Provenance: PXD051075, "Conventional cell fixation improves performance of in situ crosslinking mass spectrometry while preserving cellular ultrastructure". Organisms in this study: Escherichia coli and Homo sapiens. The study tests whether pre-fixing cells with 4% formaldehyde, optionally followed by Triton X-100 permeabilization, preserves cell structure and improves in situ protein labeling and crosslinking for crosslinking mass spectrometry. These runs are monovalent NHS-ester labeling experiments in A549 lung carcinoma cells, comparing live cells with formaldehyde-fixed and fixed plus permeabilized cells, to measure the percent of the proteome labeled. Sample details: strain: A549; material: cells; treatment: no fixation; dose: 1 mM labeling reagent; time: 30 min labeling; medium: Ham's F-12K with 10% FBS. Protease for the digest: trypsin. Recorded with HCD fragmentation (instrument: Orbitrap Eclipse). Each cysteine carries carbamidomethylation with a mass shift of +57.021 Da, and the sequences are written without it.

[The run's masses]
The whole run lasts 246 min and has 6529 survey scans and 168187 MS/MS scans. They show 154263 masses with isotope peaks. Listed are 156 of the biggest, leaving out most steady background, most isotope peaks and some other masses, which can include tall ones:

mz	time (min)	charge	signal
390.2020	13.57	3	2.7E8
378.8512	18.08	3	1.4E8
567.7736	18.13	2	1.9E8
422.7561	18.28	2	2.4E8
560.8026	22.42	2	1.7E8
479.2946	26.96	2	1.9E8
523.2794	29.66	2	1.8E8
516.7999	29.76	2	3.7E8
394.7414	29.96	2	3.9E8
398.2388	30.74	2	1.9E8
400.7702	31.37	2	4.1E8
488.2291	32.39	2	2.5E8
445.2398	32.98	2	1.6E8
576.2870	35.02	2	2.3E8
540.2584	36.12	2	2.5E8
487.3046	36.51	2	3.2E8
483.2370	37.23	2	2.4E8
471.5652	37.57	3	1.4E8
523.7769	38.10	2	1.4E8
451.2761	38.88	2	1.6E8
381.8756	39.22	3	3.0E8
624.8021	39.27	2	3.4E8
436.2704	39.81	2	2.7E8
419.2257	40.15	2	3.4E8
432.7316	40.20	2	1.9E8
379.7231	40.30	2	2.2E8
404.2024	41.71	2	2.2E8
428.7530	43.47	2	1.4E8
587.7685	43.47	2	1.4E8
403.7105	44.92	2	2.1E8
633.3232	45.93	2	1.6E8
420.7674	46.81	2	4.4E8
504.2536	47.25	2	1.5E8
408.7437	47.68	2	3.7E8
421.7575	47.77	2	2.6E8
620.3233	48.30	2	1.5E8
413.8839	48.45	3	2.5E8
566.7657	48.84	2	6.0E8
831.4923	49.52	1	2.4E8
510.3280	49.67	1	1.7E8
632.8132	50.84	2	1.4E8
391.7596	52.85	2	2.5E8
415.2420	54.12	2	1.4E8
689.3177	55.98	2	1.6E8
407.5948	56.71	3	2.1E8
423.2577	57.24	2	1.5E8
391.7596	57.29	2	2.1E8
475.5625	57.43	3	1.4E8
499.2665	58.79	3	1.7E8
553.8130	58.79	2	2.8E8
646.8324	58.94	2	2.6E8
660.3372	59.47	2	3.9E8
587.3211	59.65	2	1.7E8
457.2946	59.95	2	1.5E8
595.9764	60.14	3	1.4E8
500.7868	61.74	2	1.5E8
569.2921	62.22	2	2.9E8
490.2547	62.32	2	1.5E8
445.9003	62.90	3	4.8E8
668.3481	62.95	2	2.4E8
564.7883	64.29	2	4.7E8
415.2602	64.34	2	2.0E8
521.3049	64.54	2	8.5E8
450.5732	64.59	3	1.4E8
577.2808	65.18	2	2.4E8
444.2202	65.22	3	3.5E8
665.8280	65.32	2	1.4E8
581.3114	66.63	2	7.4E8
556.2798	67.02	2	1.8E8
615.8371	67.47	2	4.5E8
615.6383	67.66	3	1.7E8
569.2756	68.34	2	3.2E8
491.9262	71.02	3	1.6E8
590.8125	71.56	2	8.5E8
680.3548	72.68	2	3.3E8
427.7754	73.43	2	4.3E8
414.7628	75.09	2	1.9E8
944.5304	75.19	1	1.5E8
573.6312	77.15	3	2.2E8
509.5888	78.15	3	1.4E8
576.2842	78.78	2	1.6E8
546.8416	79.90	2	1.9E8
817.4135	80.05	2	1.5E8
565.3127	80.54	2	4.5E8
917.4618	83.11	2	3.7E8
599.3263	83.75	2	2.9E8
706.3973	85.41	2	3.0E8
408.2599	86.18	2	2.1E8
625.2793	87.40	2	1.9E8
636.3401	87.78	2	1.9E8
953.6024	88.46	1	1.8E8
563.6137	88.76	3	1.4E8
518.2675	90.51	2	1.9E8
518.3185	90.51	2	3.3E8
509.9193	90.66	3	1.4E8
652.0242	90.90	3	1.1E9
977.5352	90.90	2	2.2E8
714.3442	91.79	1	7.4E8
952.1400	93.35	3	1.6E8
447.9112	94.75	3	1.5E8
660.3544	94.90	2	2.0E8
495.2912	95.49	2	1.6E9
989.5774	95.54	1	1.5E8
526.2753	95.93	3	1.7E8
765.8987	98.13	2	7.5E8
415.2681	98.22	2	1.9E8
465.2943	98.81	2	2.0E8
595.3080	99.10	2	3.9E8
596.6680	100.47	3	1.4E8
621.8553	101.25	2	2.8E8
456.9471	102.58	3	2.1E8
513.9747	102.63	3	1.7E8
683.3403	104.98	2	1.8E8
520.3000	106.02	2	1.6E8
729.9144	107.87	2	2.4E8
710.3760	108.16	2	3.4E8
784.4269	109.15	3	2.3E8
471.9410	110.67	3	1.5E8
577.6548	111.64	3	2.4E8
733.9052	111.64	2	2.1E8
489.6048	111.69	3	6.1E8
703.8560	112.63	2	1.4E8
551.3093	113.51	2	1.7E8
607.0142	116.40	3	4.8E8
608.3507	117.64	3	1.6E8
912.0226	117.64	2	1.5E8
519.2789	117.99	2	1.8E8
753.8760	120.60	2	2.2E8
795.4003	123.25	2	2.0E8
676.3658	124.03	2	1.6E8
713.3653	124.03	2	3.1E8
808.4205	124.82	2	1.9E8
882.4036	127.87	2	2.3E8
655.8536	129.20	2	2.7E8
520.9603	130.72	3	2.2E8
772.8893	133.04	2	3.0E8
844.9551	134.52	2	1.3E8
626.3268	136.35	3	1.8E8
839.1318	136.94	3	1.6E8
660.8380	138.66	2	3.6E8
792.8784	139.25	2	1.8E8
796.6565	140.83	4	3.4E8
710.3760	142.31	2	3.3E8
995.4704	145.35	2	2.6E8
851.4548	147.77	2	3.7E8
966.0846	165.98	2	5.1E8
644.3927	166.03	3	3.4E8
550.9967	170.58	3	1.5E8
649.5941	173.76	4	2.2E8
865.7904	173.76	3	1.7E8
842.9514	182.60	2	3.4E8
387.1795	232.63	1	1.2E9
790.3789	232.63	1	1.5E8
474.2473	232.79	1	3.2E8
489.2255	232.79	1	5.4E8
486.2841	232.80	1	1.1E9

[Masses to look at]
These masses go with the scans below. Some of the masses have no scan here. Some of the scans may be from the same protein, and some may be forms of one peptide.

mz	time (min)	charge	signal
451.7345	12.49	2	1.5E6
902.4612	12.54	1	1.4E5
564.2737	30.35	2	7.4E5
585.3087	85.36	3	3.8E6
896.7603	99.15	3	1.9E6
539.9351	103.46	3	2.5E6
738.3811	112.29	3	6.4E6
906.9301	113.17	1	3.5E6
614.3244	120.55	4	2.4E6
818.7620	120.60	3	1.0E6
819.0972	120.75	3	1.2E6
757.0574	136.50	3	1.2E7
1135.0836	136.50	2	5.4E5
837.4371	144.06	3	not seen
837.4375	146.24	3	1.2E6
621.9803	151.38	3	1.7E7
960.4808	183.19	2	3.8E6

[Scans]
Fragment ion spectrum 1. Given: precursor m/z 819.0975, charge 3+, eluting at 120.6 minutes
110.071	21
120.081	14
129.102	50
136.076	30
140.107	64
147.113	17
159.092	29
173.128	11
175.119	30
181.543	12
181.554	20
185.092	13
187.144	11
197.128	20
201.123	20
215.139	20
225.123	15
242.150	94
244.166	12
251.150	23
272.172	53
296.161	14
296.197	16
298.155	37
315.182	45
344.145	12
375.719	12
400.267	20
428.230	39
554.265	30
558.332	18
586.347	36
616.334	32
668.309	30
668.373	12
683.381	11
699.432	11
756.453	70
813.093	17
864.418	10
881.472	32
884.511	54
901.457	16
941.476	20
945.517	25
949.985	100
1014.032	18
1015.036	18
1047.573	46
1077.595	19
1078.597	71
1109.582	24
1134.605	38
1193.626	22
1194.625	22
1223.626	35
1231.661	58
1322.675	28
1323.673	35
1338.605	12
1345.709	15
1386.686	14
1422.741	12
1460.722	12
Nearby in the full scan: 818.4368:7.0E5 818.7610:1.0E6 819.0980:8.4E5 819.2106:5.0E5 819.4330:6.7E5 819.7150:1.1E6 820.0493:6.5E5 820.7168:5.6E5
Top candidate: GK[+56.0262]WKPPMIDNPSYQGIWKPR with an M+1 precursor, probability 90%
Marked peaks:
| m/z | ion |
|---|---|
| 949.985 | y16^2 |
| 242.150 | b2 |
| 756.453 | y6 |
| 1231.661 | y10 |
| 884.511 | y7 |
| 272.172 | y2 |
| 1047.573 | y8 |
| 315.182 | internal-WK |
| 428.230 | b3 |
| 1134.605 | y9 |
| 586.347 | y4 |
| 1223.626 | b10 |
| 616.334 | y10^2 |
| 881.472 | b7 |
| 554.265 | internal-PPMID |
| 136.076 | imm Y |
| 668.309 | internal-PPMIDN |
| 175.119 | y1 |
| 159.092 | imm W |
| 1109.582 | b9 |
| 400.267 | y3 |
| 941.476 | y16-NH3^2 |
| 1014.032 | y17^2 |
| 813.093 | precursor-NH3^3 |
| 901.457 | y15^2 |
| 1345.709 | y11 |
| 225.123 | b2-NH3 |
| 185.092 | internal-PS |
| 1460.722 | y12 |
| 375.719 | b6^2 |
| 699.432 | y5 |

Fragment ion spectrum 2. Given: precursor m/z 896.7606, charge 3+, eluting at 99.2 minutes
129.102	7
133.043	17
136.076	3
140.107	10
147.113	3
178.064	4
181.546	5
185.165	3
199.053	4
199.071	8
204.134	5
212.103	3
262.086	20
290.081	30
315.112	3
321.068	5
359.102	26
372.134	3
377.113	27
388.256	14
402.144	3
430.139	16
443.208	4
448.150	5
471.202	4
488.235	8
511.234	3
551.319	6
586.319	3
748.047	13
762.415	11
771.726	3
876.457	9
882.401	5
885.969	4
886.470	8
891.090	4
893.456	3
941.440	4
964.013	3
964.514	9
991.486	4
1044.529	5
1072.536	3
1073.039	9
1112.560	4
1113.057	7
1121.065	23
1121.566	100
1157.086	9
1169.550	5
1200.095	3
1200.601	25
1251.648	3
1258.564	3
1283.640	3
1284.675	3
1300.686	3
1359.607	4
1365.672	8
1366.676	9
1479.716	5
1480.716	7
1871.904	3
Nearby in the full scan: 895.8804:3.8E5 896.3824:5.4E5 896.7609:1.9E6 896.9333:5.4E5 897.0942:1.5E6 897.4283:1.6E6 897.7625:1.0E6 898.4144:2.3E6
Top candidate: CESAPGCGVWQRPVIDNPNYK[+56.0262]GK, probability 90%
Marked peaks:
| m/z | ion |
|---|---|
| 290.081 | b2 |
| 377.113 | b3 |
| 359.102 | b3-H2O |
| 1121.065 | y19^2 |
| 262.086 | a2 |
| 133.043 | a1 |
| 430.139 | b4-H2O |
| 388.256 | y3 |
| 762.415 | y6 |
| 876.457 | y7 |
| 886.470 | y14^2 iso1 |
| 129.102 | y1-H2O |
| 1113.057 | y19-NH3^2 iso1 |
| 551.319 | y4 |
| 204.134 | y2 |
| 448.150 | b4 |
| 1112.560 | y19-NH3^2 |
| 885.969 | y14^2 |
| 891.090 | precursor-NH3^3 |
| 991.486 | y8 |
| 471.202 | internal-PGCGV |
| 1300.686 | y11 |
| 1200.095 | y21^2 |
| 1072.536 | y18^2 |
| 315.112 | internal-PGC |
| 147.113 | y1 |
| 136.076 | imm Y |
| 964.013 | y16^2 |
| 212.103 | internal-NP |
| 372.134 | internal-PGCG |

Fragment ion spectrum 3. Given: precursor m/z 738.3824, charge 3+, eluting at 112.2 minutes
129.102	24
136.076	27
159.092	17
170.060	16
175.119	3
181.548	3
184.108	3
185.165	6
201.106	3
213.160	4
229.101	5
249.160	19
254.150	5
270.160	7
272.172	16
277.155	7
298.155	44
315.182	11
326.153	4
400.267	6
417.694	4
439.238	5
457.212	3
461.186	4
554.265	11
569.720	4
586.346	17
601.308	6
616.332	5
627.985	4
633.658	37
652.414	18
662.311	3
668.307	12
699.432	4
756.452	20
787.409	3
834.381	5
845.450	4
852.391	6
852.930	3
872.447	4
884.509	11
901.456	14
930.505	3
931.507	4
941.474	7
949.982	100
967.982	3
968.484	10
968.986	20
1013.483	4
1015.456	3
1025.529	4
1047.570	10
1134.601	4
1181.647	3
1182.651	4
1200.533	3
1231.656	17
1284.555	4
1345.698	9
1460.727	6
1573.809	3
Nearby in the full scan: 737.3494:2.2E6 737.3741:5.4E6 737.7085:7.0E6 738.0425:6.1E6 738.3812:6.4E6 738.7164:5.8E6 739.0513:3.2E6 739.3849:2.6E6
Top candidate: WKPPMIDNPSYQGIWKPR, probability 99%
Marked peaks:
| m/z | ion |
|---|---|
| 949.982 | y16^2 |
| 298.155 | b2-NH3 |
| 633.658 | y16^3 |
| 136.076 | imm Y |
| 756.452 | y6 |
| 586.346 | y4 |
| 159.092 | imm W |
| 1231.656 | y10 |
| 272.172 | y2 |
| 901.456 | y15^2 |
| 668.307 | internal-PPMIDN |
| 554.265 | internal-PPMID |
| 884.509 | y7 |
| 315.182 | b2 |
| 1047.570 | y8 |
| 1345.698 | y11 |
| 941.474 | y16-NH3^2 |
| 400.267 | y3 |
| 1460.727 | y12 |
| 601.308 | y15^3 |
| 229.101 | internal-PM |
| 439.238 | internal-PPMI |
| 616.332 | y10^2 |
| 1134.601 | y9 |
| 699.432 | y5 |
| 326.153 | internal-PPM |
| 457.212 | internal-PMID |
| 852.930 | y14^2 |
| 175.119 | y1 |
| 201.106 | internal-PM-CO |
| 1573.809 | y13 |
| 787.409 | y13^2 |

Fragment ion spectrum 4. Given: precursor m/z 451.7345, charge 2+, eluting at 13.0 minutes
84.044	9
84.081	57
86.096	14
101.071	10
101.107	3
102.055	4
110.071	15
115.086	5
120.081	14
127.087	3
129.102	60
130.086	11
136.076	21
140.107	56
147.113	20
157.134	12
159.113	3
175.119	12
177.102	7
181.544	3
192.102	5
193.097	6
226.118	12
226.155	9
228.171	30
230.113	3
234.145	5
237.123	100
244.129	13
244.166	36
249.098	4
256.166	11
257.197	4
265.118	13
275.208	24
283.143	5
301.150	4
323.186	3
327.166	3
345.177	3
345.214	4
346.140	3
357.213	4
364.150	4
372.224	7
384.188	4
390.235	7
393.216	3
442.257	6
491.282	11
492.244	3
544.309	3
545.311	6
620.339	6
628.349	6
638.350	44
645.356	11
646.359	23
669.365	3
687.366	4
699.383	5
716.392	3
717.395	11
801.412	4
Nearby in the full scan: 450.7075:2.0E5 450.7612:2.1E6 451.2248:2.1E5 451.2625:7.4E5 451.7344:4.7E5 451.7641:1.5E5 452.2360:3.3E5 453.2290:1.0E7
Top candidate: TYFTDKK, probability 99%
Marked peaks:
| m/z | ion |
|---|---|
| 237.123 | a2 |
| 129.102 | y1-H2O |
| 84.081 | imm K-NH3 |
| 638.350 | y5 |
| 275.208 | y2 |
| 136.076 | imm Y |
| 147.113 | y1 |
| 120.081 | imm F |
| 265.118 | b2 |
| 130.086 | y1-NH3 |
| 491.282 | y4 |
| 390.235 | y3 |
| 372.224 | y3-H2O |
| 620.339 | y5-H2O |
| 801.412 | y6 |
| 364.150 | internal-FTD |
| 257.197 | y2-H2O |
| 384.188 | a3 |
| 346.140 | internal-FTD-H2O |
| 492.244 | internal-FTDK |
| 345.177 | internal-TDK |
| 327.166 | internal-TDK-H2O |
| 101.107 | imm K |

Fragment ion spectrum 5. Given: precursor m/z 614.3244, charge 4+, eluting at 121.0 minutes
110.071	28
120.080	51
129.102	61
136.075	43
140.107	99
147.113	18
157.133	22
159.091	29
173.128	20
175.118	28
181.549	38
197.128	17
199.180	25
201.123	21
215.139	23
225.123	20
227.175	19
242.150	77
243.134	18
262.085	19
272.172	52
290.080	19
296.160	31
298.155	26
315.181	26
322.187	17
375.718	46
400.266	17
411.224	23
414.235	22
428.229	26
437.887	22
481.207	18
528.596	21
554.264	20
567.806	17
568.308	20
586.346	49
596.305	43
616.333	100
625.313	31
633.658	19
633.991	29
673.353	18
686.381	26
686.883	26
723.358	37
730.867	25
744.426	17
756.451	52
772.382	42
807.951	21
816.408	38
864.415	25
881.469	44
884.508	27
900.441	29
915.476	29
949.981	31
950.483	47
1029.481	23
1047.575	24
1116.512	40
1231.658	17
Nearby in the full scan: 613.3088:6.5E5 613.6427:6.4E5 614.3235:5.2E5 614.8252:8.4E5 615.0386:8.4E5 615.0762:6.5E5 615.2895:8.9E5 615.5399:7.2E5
Compared with scan 3, the neutral mass is about 241.14 Da heavier. Shared peaks include scan 3's y4, y6, y7, y8, y10, y10^2, y16^2 and y16^3.
Top candidate: GK[+56.0262]WKPPMIDNPSYQGIWKPR, probability 90%
Marked peaks:
| m/z | ion |
|---|---|
| 616.333 | y10^2 |
| 242.150 | b2 |
| 272.172 | y2 |
| 756.451 | y6 |
| 586.346 | y4 |
| 950.483 | y16^2 iso1 |
| 375.718 | b6^2 |
| 881.469 | b7 |
| 136.075 | imm Y |
| 949.981 | y16^2 |
| 633.991 | y16^3 iso1 |
| 159.091 | imm W |
| 175.118 | y1 |
| 884.508 | y7 |
| 428.229 | b3 |
| 730.867 | y12^2 |
| 1047.575 | y8 |
| 411.224 | y10^3 |
| 225.123 | b2-NH3 |
| 554.264 | internal-PPMID |
| 568.308 | y9^2 iso1 |
| 633.658 | y16^3 |
| 673.353 | y11^2 |
| 400.266 | y3 |
| 567.806 | y9^2 |
| 1231.658 | y10 |

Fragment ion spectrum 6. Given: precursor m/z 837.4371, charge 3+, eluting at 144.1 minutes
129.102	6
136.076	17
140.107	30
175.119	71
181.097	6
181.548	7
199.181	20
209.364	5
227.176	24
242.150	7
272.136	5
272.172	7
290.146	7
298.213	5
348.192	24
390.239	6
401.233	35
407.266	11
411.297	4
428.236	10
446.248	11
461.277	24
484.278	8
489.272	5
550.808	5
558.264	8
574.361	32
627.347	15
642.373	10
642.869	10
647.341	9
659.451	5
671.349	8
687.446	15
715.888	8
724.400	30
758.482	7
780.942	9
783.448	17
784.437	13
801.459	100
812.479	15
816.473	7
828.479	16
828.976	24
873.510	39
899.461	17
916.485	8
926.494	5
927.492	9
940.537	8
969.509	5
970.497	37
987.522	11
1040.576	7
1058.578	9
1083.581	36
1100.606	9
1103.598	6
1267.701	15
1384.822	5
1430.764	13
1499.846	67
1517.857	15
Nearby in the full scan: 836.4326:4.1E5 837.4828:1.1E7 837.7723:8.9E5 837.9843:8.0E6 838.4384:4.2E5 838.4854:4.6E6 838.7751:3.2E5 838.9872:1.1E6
Top candidate: GK[+56.0262]WKPPMIDNPSYQGIWK[+56.0262]PR, probability 30%
Marked peaks:
| m/z | ion |
|---|---|
| 175.119 | y1 |
| 136.076 | imm Y |
| 812.479 | y6 |
| 642.373 | y4 |
| 940.537 | y7 |
| 272.172 | y2 |
| 242.150 | b2 |
| 1103.598 | y8 |
| 489.272 | b8-NH3^2 |

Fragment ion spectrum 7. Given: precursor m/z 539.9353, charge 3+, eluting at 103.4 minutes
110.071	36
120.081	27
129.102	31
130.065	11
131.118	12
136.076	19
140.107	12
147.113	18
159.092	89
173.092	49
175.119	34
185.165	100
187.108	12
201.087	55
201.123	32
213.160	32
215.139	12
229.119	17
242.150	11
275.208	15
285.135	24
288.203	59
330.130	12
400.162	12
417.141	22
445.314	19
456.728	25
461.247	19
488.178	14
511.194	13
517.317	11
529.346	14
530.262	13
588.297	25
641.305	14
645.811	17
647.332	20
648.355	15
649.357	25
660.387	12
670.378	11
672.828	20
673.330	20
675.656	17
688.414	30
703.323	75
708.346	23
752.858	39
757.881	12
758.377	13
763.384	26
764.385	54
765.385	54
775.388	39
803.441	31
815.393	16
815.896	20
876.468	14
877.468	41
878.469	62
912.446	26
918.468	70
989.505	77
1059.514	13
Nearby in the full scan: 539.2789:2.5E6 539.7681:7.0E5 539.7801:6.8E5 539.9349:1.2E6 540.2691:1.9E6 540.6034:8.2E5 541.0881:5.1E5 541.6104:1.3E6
Top candidate: IVDDWAN[+0.9840]DGWGLKK, probability 99%
Marked peaks:
| m/z | ion |
|---|---|
| 185.165 | a2 |
| 159.092 | imm W |
| 989.505 | y9 |
| 703.323 | y12^2 |
| 918.468 | y8 |
| 752.858 | y13^2 |
| 213.160 | b2 |
| 803.441 | y7 |
| 129.102 | y1-H2O |
| 688.414 | y6 |
| 588.297 | y10^2 |
| 417.141 | internal-DDW |
| 445.314 | y4 |
| 147.113 | y1 |
| 645.811 | y11^2 |
| 275.208 | y2 |
| 488.178 | internal-DDWA |
| 330.130 | internal-VDD |

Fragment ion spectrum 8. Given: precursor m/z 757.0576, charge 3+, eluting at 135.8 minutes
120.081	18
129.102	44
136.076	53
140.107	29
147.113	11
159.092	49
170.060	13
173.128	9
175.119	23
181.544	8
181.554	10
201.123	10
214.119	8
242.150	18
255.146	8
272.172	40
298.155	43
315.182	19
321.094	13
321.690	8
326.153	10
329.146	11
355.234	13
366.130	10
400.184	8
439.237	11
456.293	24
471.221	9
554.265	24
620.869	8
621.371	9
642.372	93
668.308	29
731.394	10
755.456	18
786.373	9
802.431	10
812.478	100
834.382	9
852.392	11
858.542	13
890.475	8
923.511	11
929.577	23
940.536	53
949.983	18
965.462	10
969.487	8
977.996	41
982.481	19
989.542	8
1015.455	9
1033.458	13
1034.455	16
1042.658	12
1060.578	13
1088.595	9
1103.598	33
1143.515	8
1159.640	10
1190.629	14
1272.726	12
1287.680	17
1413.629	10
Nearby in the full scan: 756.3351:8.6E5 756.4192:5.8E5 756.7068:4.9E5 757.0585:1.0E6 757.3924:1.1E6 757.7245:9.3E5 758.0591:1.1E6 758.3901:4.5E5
Compared with scan 3, the neutral mass is about 56.03 Da heavier. Shared peaks include that scan's b2, y1 and y2. Shifted by that mass: scan 3's y3 to 456.293, y4 to 642.372, y5 to 755.456, y6 to 812.478, y7 to 940.536.
Top candidate: WKPPMIDNPSYQGIWK[+56.0262]PR, probability 90%
Marked peaks:
| m/z | ion |
|---|---|
| 812.478 | y6 |
| 642.372 | y4 |
| 940.536 | y7 |
| 136.076 | imm Y |
| 159.092 | imm W |
| 298.155 | b2-NH3 |
| 977.996 | y16^2 |
| 272.172 | y2 |
| 1103.598 | y8 |
| 668.308 | internal-PPMIDN |
| 456.293 | y3 |
| 554.265 | internal-PPMID |
| 175.119 | y1 |
| 315.182 | b2 |
| 982.481 | b8 |
| 755.456 | y5 |
| 1287.680 | y10 |
| 1190.629 | y9 |
| 923.511 | y7-NH3 |
| 439.237 | internal-PPMI |
| 326.153 | internal-PPM |
| 965.462 | b8-NH3 |
| 321.690 | y4^2 |
| 255.146 | b4^2 |
| 969.487 | y16-NH3^2 |

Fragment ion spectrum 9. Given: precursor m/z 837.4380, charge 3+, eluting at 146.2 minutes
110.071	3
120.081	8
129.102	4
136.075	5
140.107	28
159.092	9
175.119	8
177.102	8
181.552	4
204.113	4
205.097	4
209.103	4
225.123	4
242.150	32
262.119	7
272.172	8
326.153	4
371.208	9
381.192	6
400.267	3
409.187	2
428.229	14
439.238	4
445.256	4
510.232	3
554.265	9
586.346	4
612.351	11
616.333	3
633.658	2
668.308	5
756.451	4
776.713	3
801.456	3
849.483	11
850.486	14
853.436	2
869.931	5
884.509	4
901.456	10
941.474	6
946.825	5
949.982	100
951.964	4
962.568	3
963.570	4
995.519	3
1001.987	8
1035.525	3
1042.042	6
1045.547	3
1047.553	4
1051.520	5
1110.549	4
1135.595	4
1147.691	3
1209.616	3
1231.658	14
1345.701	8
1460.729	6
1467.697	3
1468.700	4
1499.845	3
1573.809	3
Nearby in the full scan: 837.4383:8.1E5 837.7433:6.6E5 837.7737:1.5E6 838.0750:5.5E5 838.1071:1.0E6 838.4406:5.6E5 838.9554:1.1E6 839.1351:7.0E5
Against scan 5, this peptide measures about 56.02 Da heavier. Shared peaks include scan 5's y2, y3, y4, y6, y7, y10, y10^2 and y16^2.
Top candidate: GK[+56.0262]WK[+56.0262]PPMIDNPSYQGIWKPR, probability 90%
Marked peaks:
| m/z | ion |
|---|---|
| 949.982 | y16^2 |
| 242.150 | b2 |
| 1231.658 | y10 |
| 428.229 | b3 |
| 612.351 | b4 |
| 901.456 | y15^2 |
| 554.265 | internal-PPMID |
| 159.092 | imm W |
| 371.208 | internal-K[+56.0262]W |
| 1345.701 | y11 |
| 175.119 | y1 |
| 272.172 | y2 |
| 1042.042 | y17^2 |
| 1460.729 | y12 |
| 941.474 | y16-NH3^2 |
| 136.075 | imm Y |
| 668.308 | internal-PPMIDN |
| 756.451 | y6 |
| 586.346 | y4 |
| 225.123 | b2-NH3 |
| 439.238 | internal-PPMI |
| 884.509 | y7 |
| 326.153 | internal-PPM |
| 616.333 | y10^2 |
| 400.267 | y3 |
| 1573.809 | y13 |

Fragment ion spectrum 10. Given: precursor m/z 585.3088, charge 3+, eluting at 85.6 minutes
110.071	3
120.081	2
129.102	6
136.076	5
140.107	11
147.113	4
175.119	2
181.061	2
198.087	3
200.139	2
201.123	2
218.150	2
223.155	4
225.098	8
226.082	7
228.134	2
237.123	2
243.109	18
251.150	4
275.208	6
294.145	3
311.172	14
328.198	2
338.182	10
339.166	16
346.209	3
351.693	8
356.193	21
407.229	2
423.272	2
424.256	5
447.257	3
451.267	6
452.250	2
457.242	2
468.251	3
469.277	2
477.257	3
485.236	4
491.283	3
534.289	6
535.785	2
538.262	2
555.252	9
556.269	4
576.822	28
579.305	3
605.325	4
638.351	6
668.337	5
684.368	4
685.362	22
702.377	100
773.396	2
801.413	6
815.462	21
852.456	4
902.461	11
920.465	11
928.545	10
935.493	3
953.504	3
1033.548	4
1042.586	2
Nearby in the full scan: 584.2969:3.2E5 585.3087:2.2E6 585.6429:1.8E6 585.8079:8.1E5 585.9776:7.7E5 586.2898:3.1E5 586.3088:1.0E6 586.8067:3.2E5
Against scan 4, the neutral mass is about 851.45 Da heavier. Shared peaks include scan 4's y1, y2, y4, y5 and y6.
Top candidate: RPDADLK[+56.0262]TYFTDKK, probability 90%
Marked peaks:
| m/z | ion |
|---|---|
| 902.461 | y7 |
| 555.252 | b5 |
| 129.102 | y1-H2O |
| 638.351 | y5 |
| 801.413 | y6 |
| 275.208 | y2 |
| 136.076 | imm Y |
| 668.337 | b6 |
| 852.456 | b7 |
| 147.113 | y1 |
| 684.368 | y11-H2O^2 |
| 935.493 | b8-H2O |
| 491.283 | y4 |
| 477.257 | b8^2 |
| 468.251 | b8-H2O^2 |
| 953.504 | b8 |
| 579.305 | precursor-H2O^3 |
| 120.081 | imm F |

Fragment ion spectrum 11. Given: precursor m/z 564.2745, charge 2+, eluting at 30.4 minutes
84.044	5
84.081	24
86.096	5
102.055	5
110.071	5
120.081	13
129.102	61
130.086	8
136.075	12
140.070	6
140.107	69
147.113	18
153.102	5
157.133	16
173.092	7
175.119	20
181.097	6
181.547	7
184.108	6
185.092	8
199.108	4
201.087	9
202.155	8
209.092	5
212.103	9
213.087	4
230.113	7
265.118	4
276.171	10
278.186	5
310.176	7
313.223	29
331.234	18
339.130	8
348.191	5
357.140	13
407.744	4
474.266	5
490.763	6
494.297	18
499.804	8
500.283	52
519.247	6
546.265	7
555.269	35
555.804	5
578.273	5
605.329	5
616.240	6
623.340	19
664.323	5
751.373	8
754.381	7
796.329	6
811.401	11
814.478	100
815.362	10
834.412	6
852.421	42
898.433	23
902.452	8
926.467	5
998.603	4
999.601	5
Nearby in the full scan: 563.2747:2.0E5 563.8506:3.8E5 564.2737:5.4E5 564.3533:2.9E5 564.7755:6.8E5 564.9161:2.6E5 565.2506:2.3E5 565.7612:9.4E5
Top candidate: QTSGMEYK[+56.0262]K, probability 90%
Marked peaks:
| m/z | ion |
|---|---|
| 129.102 | y1-H2O |
| 555.269 | precursor-H2O^2 |
| 313.223 | y2-H2O |
| 84.081 | imm K-NH3 |
| 898.433 | y7 |
| 623.340 | y4 |
| 147.113 | y1 |
| 331.234 | y2 |
| 494.297 | y3 |
| 357.140 | b4-NH3 |
| 136.075 | imm Y |
| 811.401 | y6 |
| 212.103 | b2-H2O |
| 130.086 | y1-NH3 |
| 230.113 | b2 |
| 754.381 | y5 |
| 616.240 | b6-H2O |
| 102.055 | imm E |
| 605.329 | y4-H2O |
| 84.044 | imm E-H2O |
| 213.087 | b2-NH3 |

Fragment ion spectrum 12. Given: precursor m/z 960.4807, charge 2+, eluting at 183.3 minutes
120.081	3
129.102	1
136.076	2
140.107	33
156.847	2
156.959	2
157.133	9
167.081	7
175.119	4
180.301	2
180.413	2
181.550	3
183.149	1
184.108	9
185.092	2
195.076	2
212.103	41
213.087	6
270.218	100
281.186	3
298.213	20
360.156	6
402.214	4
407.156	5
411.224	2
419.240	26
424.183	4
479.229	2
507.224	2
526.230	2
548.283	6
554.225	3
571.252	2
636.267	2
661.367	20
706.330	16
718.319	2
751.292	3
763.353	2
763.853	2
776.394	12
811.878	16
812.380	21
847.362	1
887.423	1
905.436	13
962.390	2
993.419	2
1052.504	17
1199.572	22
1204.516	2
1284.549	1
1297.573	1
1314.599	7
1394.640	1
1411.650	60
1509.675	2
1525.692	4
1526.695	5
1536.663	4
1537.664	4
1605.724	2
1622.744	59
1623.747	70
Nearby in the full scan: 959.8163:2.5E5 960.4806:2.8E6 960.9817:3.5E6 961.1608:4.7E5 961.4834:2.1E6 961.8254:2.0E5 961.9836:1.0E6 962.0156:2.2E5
Top candidate: K[+56.0262]IPNPDFFEDLEPFR, probability 90%
Marked peaks:
| m/z | ion |
|---|---|
| 270.218 | a2 |
| 1623.747 | y13 iso1 |
| 1411.650 | y11 |
| 1622.744 | y13 |
| 212.103 | internal-PN |
| 419.240 | y3 |
| 1199.572 | y9 |
| 812.380 | y13^2 iso1 |
| 661.367 | y5 |
| 298.213 | b2 |
| 1052.504 | y8 |
| 811.878 | y13^2 |
| 706.330 | y11^2 |
| 905.436 | y7 |
| 776.394 | y6 |
| 157.133 | a1 |
| 184.108 | internal-PN-CO |
| 1314.599 | y10 |
| 213.087 | internal-PD |
| 360.156 | internal-PDF |
| 548.283 | y4 |
| 1526.695 | y12 iso1 |
| 1525.692 | y12 |
| 424.183 | internal-FFE |
| 175.119 | y1 |
| 402.214 | y3-NH3 |
| 120.081 | imm F |
| 751.292 | internal-PDFFED |
| 281.186 | b2-NH3 |
| 636.267 | internal-PDFFE |
| 185.092 | internal-PD-CO |
| 571.252 | internal-PNPDF |
| 763.853 | y12^2 iso1 |
| 763.353 | y12^2 |
| 1605.724 | y13-NH3 |
| 718.319 | internal-PNPDFF |
| 507.224 | internal-PDFF |
| 887.423 | y7-H2O |
| 1297.573 | y10-NH3 |

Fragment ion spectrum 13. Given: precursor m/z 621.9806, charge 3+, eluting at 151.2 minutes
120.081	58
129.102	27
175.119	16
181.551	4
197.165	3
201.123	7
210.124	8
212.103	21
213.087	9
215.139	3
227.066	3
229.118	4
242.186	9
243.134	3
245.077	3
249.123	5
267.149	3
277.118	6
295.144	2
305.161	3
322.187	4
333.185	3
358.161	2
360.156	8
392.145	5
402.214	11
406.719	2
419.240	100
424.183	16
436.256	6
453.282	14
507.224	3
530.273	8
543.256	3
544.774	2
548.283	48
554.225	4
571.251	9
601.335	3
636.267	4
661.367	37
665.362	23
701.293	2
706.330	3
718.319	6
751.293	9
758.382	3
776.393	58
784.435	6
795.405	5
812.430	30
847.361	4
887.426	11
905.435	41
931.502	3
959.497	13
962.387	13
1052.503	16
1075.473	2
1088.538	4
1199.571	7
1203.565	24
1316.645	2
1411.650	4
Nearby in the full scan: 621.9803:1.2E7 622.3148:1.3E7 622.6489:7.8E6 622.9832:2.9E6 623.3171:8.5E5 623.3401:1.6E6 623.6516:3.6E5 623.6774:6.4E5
Relative to scan 12, the neutral mass is about 56.03 Da lighter. The peaks in common include scan 12's y4, y5, y6, y7, y8, y9, y11 and y11^2. Moved by the same mass: scan 12's b2 to 242.186.
Top candidate: KIPNPDFFEDLEPFR, probability 99%
Marked peaks:
| m/z | ion |
|---|---|
| 419.240 | y3 |
| 776.393 | y6 |
| 120.081 | imm F |
| 548.283 | y4 |
| 905.435 | y7 |
| 661.367 | y5 |
| 812.430 | b7 |
| 1203.565 | b10 |
| 665.362 | b6 |
| 212.103 | internal-PN |
| 424.183 | internal-PNPD |
| 1052.503 | y8 |
| 175.119 | y1 |
| 453.282 | b4 |
| 959.497 | b8 |
| 887.426 | y7-H2O |
| 402.214 | y3-NH3 |
| 571.251 | internal-PNPDF |
| 242.186 | b2 |
| 751.293 | internal-PDFFED |
| 213.087 | internal-PD |
| 360.156 | internal-PDF |
| 530.273 | y4-H2O |
| 210.124 | y3^2 |
| 201.123 | internal-DL-CO |
| 1199.571 | y9 |
| 277.118 | internal-FE |
| 784.435 | a7 |
| 436.256 | b4-NH3 |
| 718.319 | internal-PNPDFF |
| 392.145 | internal-FED |
| 795.405 | b7-NH3 |
| 249.123 | internal-FE-CO |
| 322.187 | y2 |
| 1088.538 | b9 |
| 636.267 | internal-PDFFE |
| 1411.650 | y11 |
| 229.118 | internal-DL |
| 243.134 | internal-LE |
| 245.077 | internal-ED |
| 267.149 | internal-FF-CO |
| 305.161 | y2-NH3 |
| 333.185 | b6^2 |
| 507.224 | internal-PDFF |
| 931.502 | a8 |
| 215.139 | internal-LE-CO |
| 227.066 | internal-ED-H2O |
| 706.330 | y11^2 |
| 758.382 | y6-H2O |
| 406.719 | b7^2 |
| 1316.645 | b11 |
| 544.774 | b9^2 |
| 358.161 | internal-EDL |
| 295.144 | internal-FF |

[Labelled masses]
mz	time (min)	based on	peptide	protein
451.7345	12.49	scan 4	TYFTDKK	CANX
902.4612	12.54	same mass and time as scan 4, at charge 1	TYFTDKK	CANX
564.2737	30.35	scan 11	QTSGMEYK[+56.0262]K	CANX
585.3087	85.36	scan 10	RPDADLK[+56.0262]TYFTDKK	CANX
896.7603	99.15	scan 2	CESAPGCGVWQRPVIDNPNYK[+56.0262]GK	CANX
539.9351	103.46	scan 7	IVDDWAN[+0.9840]DGWGLKK	CANX
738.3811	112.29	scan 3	WKPPMIDNPSYQGIWKPR	CANX
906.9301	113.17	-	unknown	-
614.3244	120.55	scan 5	GK[+56.0262]WKPPMIDNPSYQGIWKPR	CANX
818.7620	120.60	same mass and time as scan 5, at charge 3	GK[+56.0262]WKPPMIDNPSYQGIWKPR	CANX
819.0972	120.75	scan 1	GK[+56.0262]WKPPMIDNPSYQGIWKPR with an M+1 precursor	CANX
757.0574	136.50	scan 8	WKPPMIDNPSYQGIWK[+56.0262]PR	CANX
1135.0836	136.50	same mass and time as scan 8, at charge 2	WKPPMIDNPSYQGIWK[+56.0262]PR	CANX
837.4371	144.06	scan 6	GK[+56.0262]WKPPMIDNPSYQGIWK[+56.0262]PR (only a guess)	CANX, if the peptide is right
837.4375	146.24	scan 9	GK[+56.0262]WK[+56.0262]PPMIDNPSYQGIWKPR	CANX
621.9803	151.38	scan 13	KIPNPDFFEDLEPFR	CANX
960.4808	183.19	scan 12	K[+56.0262]IPNPDFFEDLEPFR	CANX

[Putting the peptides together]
- Scans 1, 2, 3, 4, 5, 7, 8, 9, 10, 11, 12 and 13: 8 peptides of Calnexin (CANX, P27824). These scans cover residues 221-234, 360-415, 446-459 and 508-516 of its 592 residues. Scan 6 may belong here too.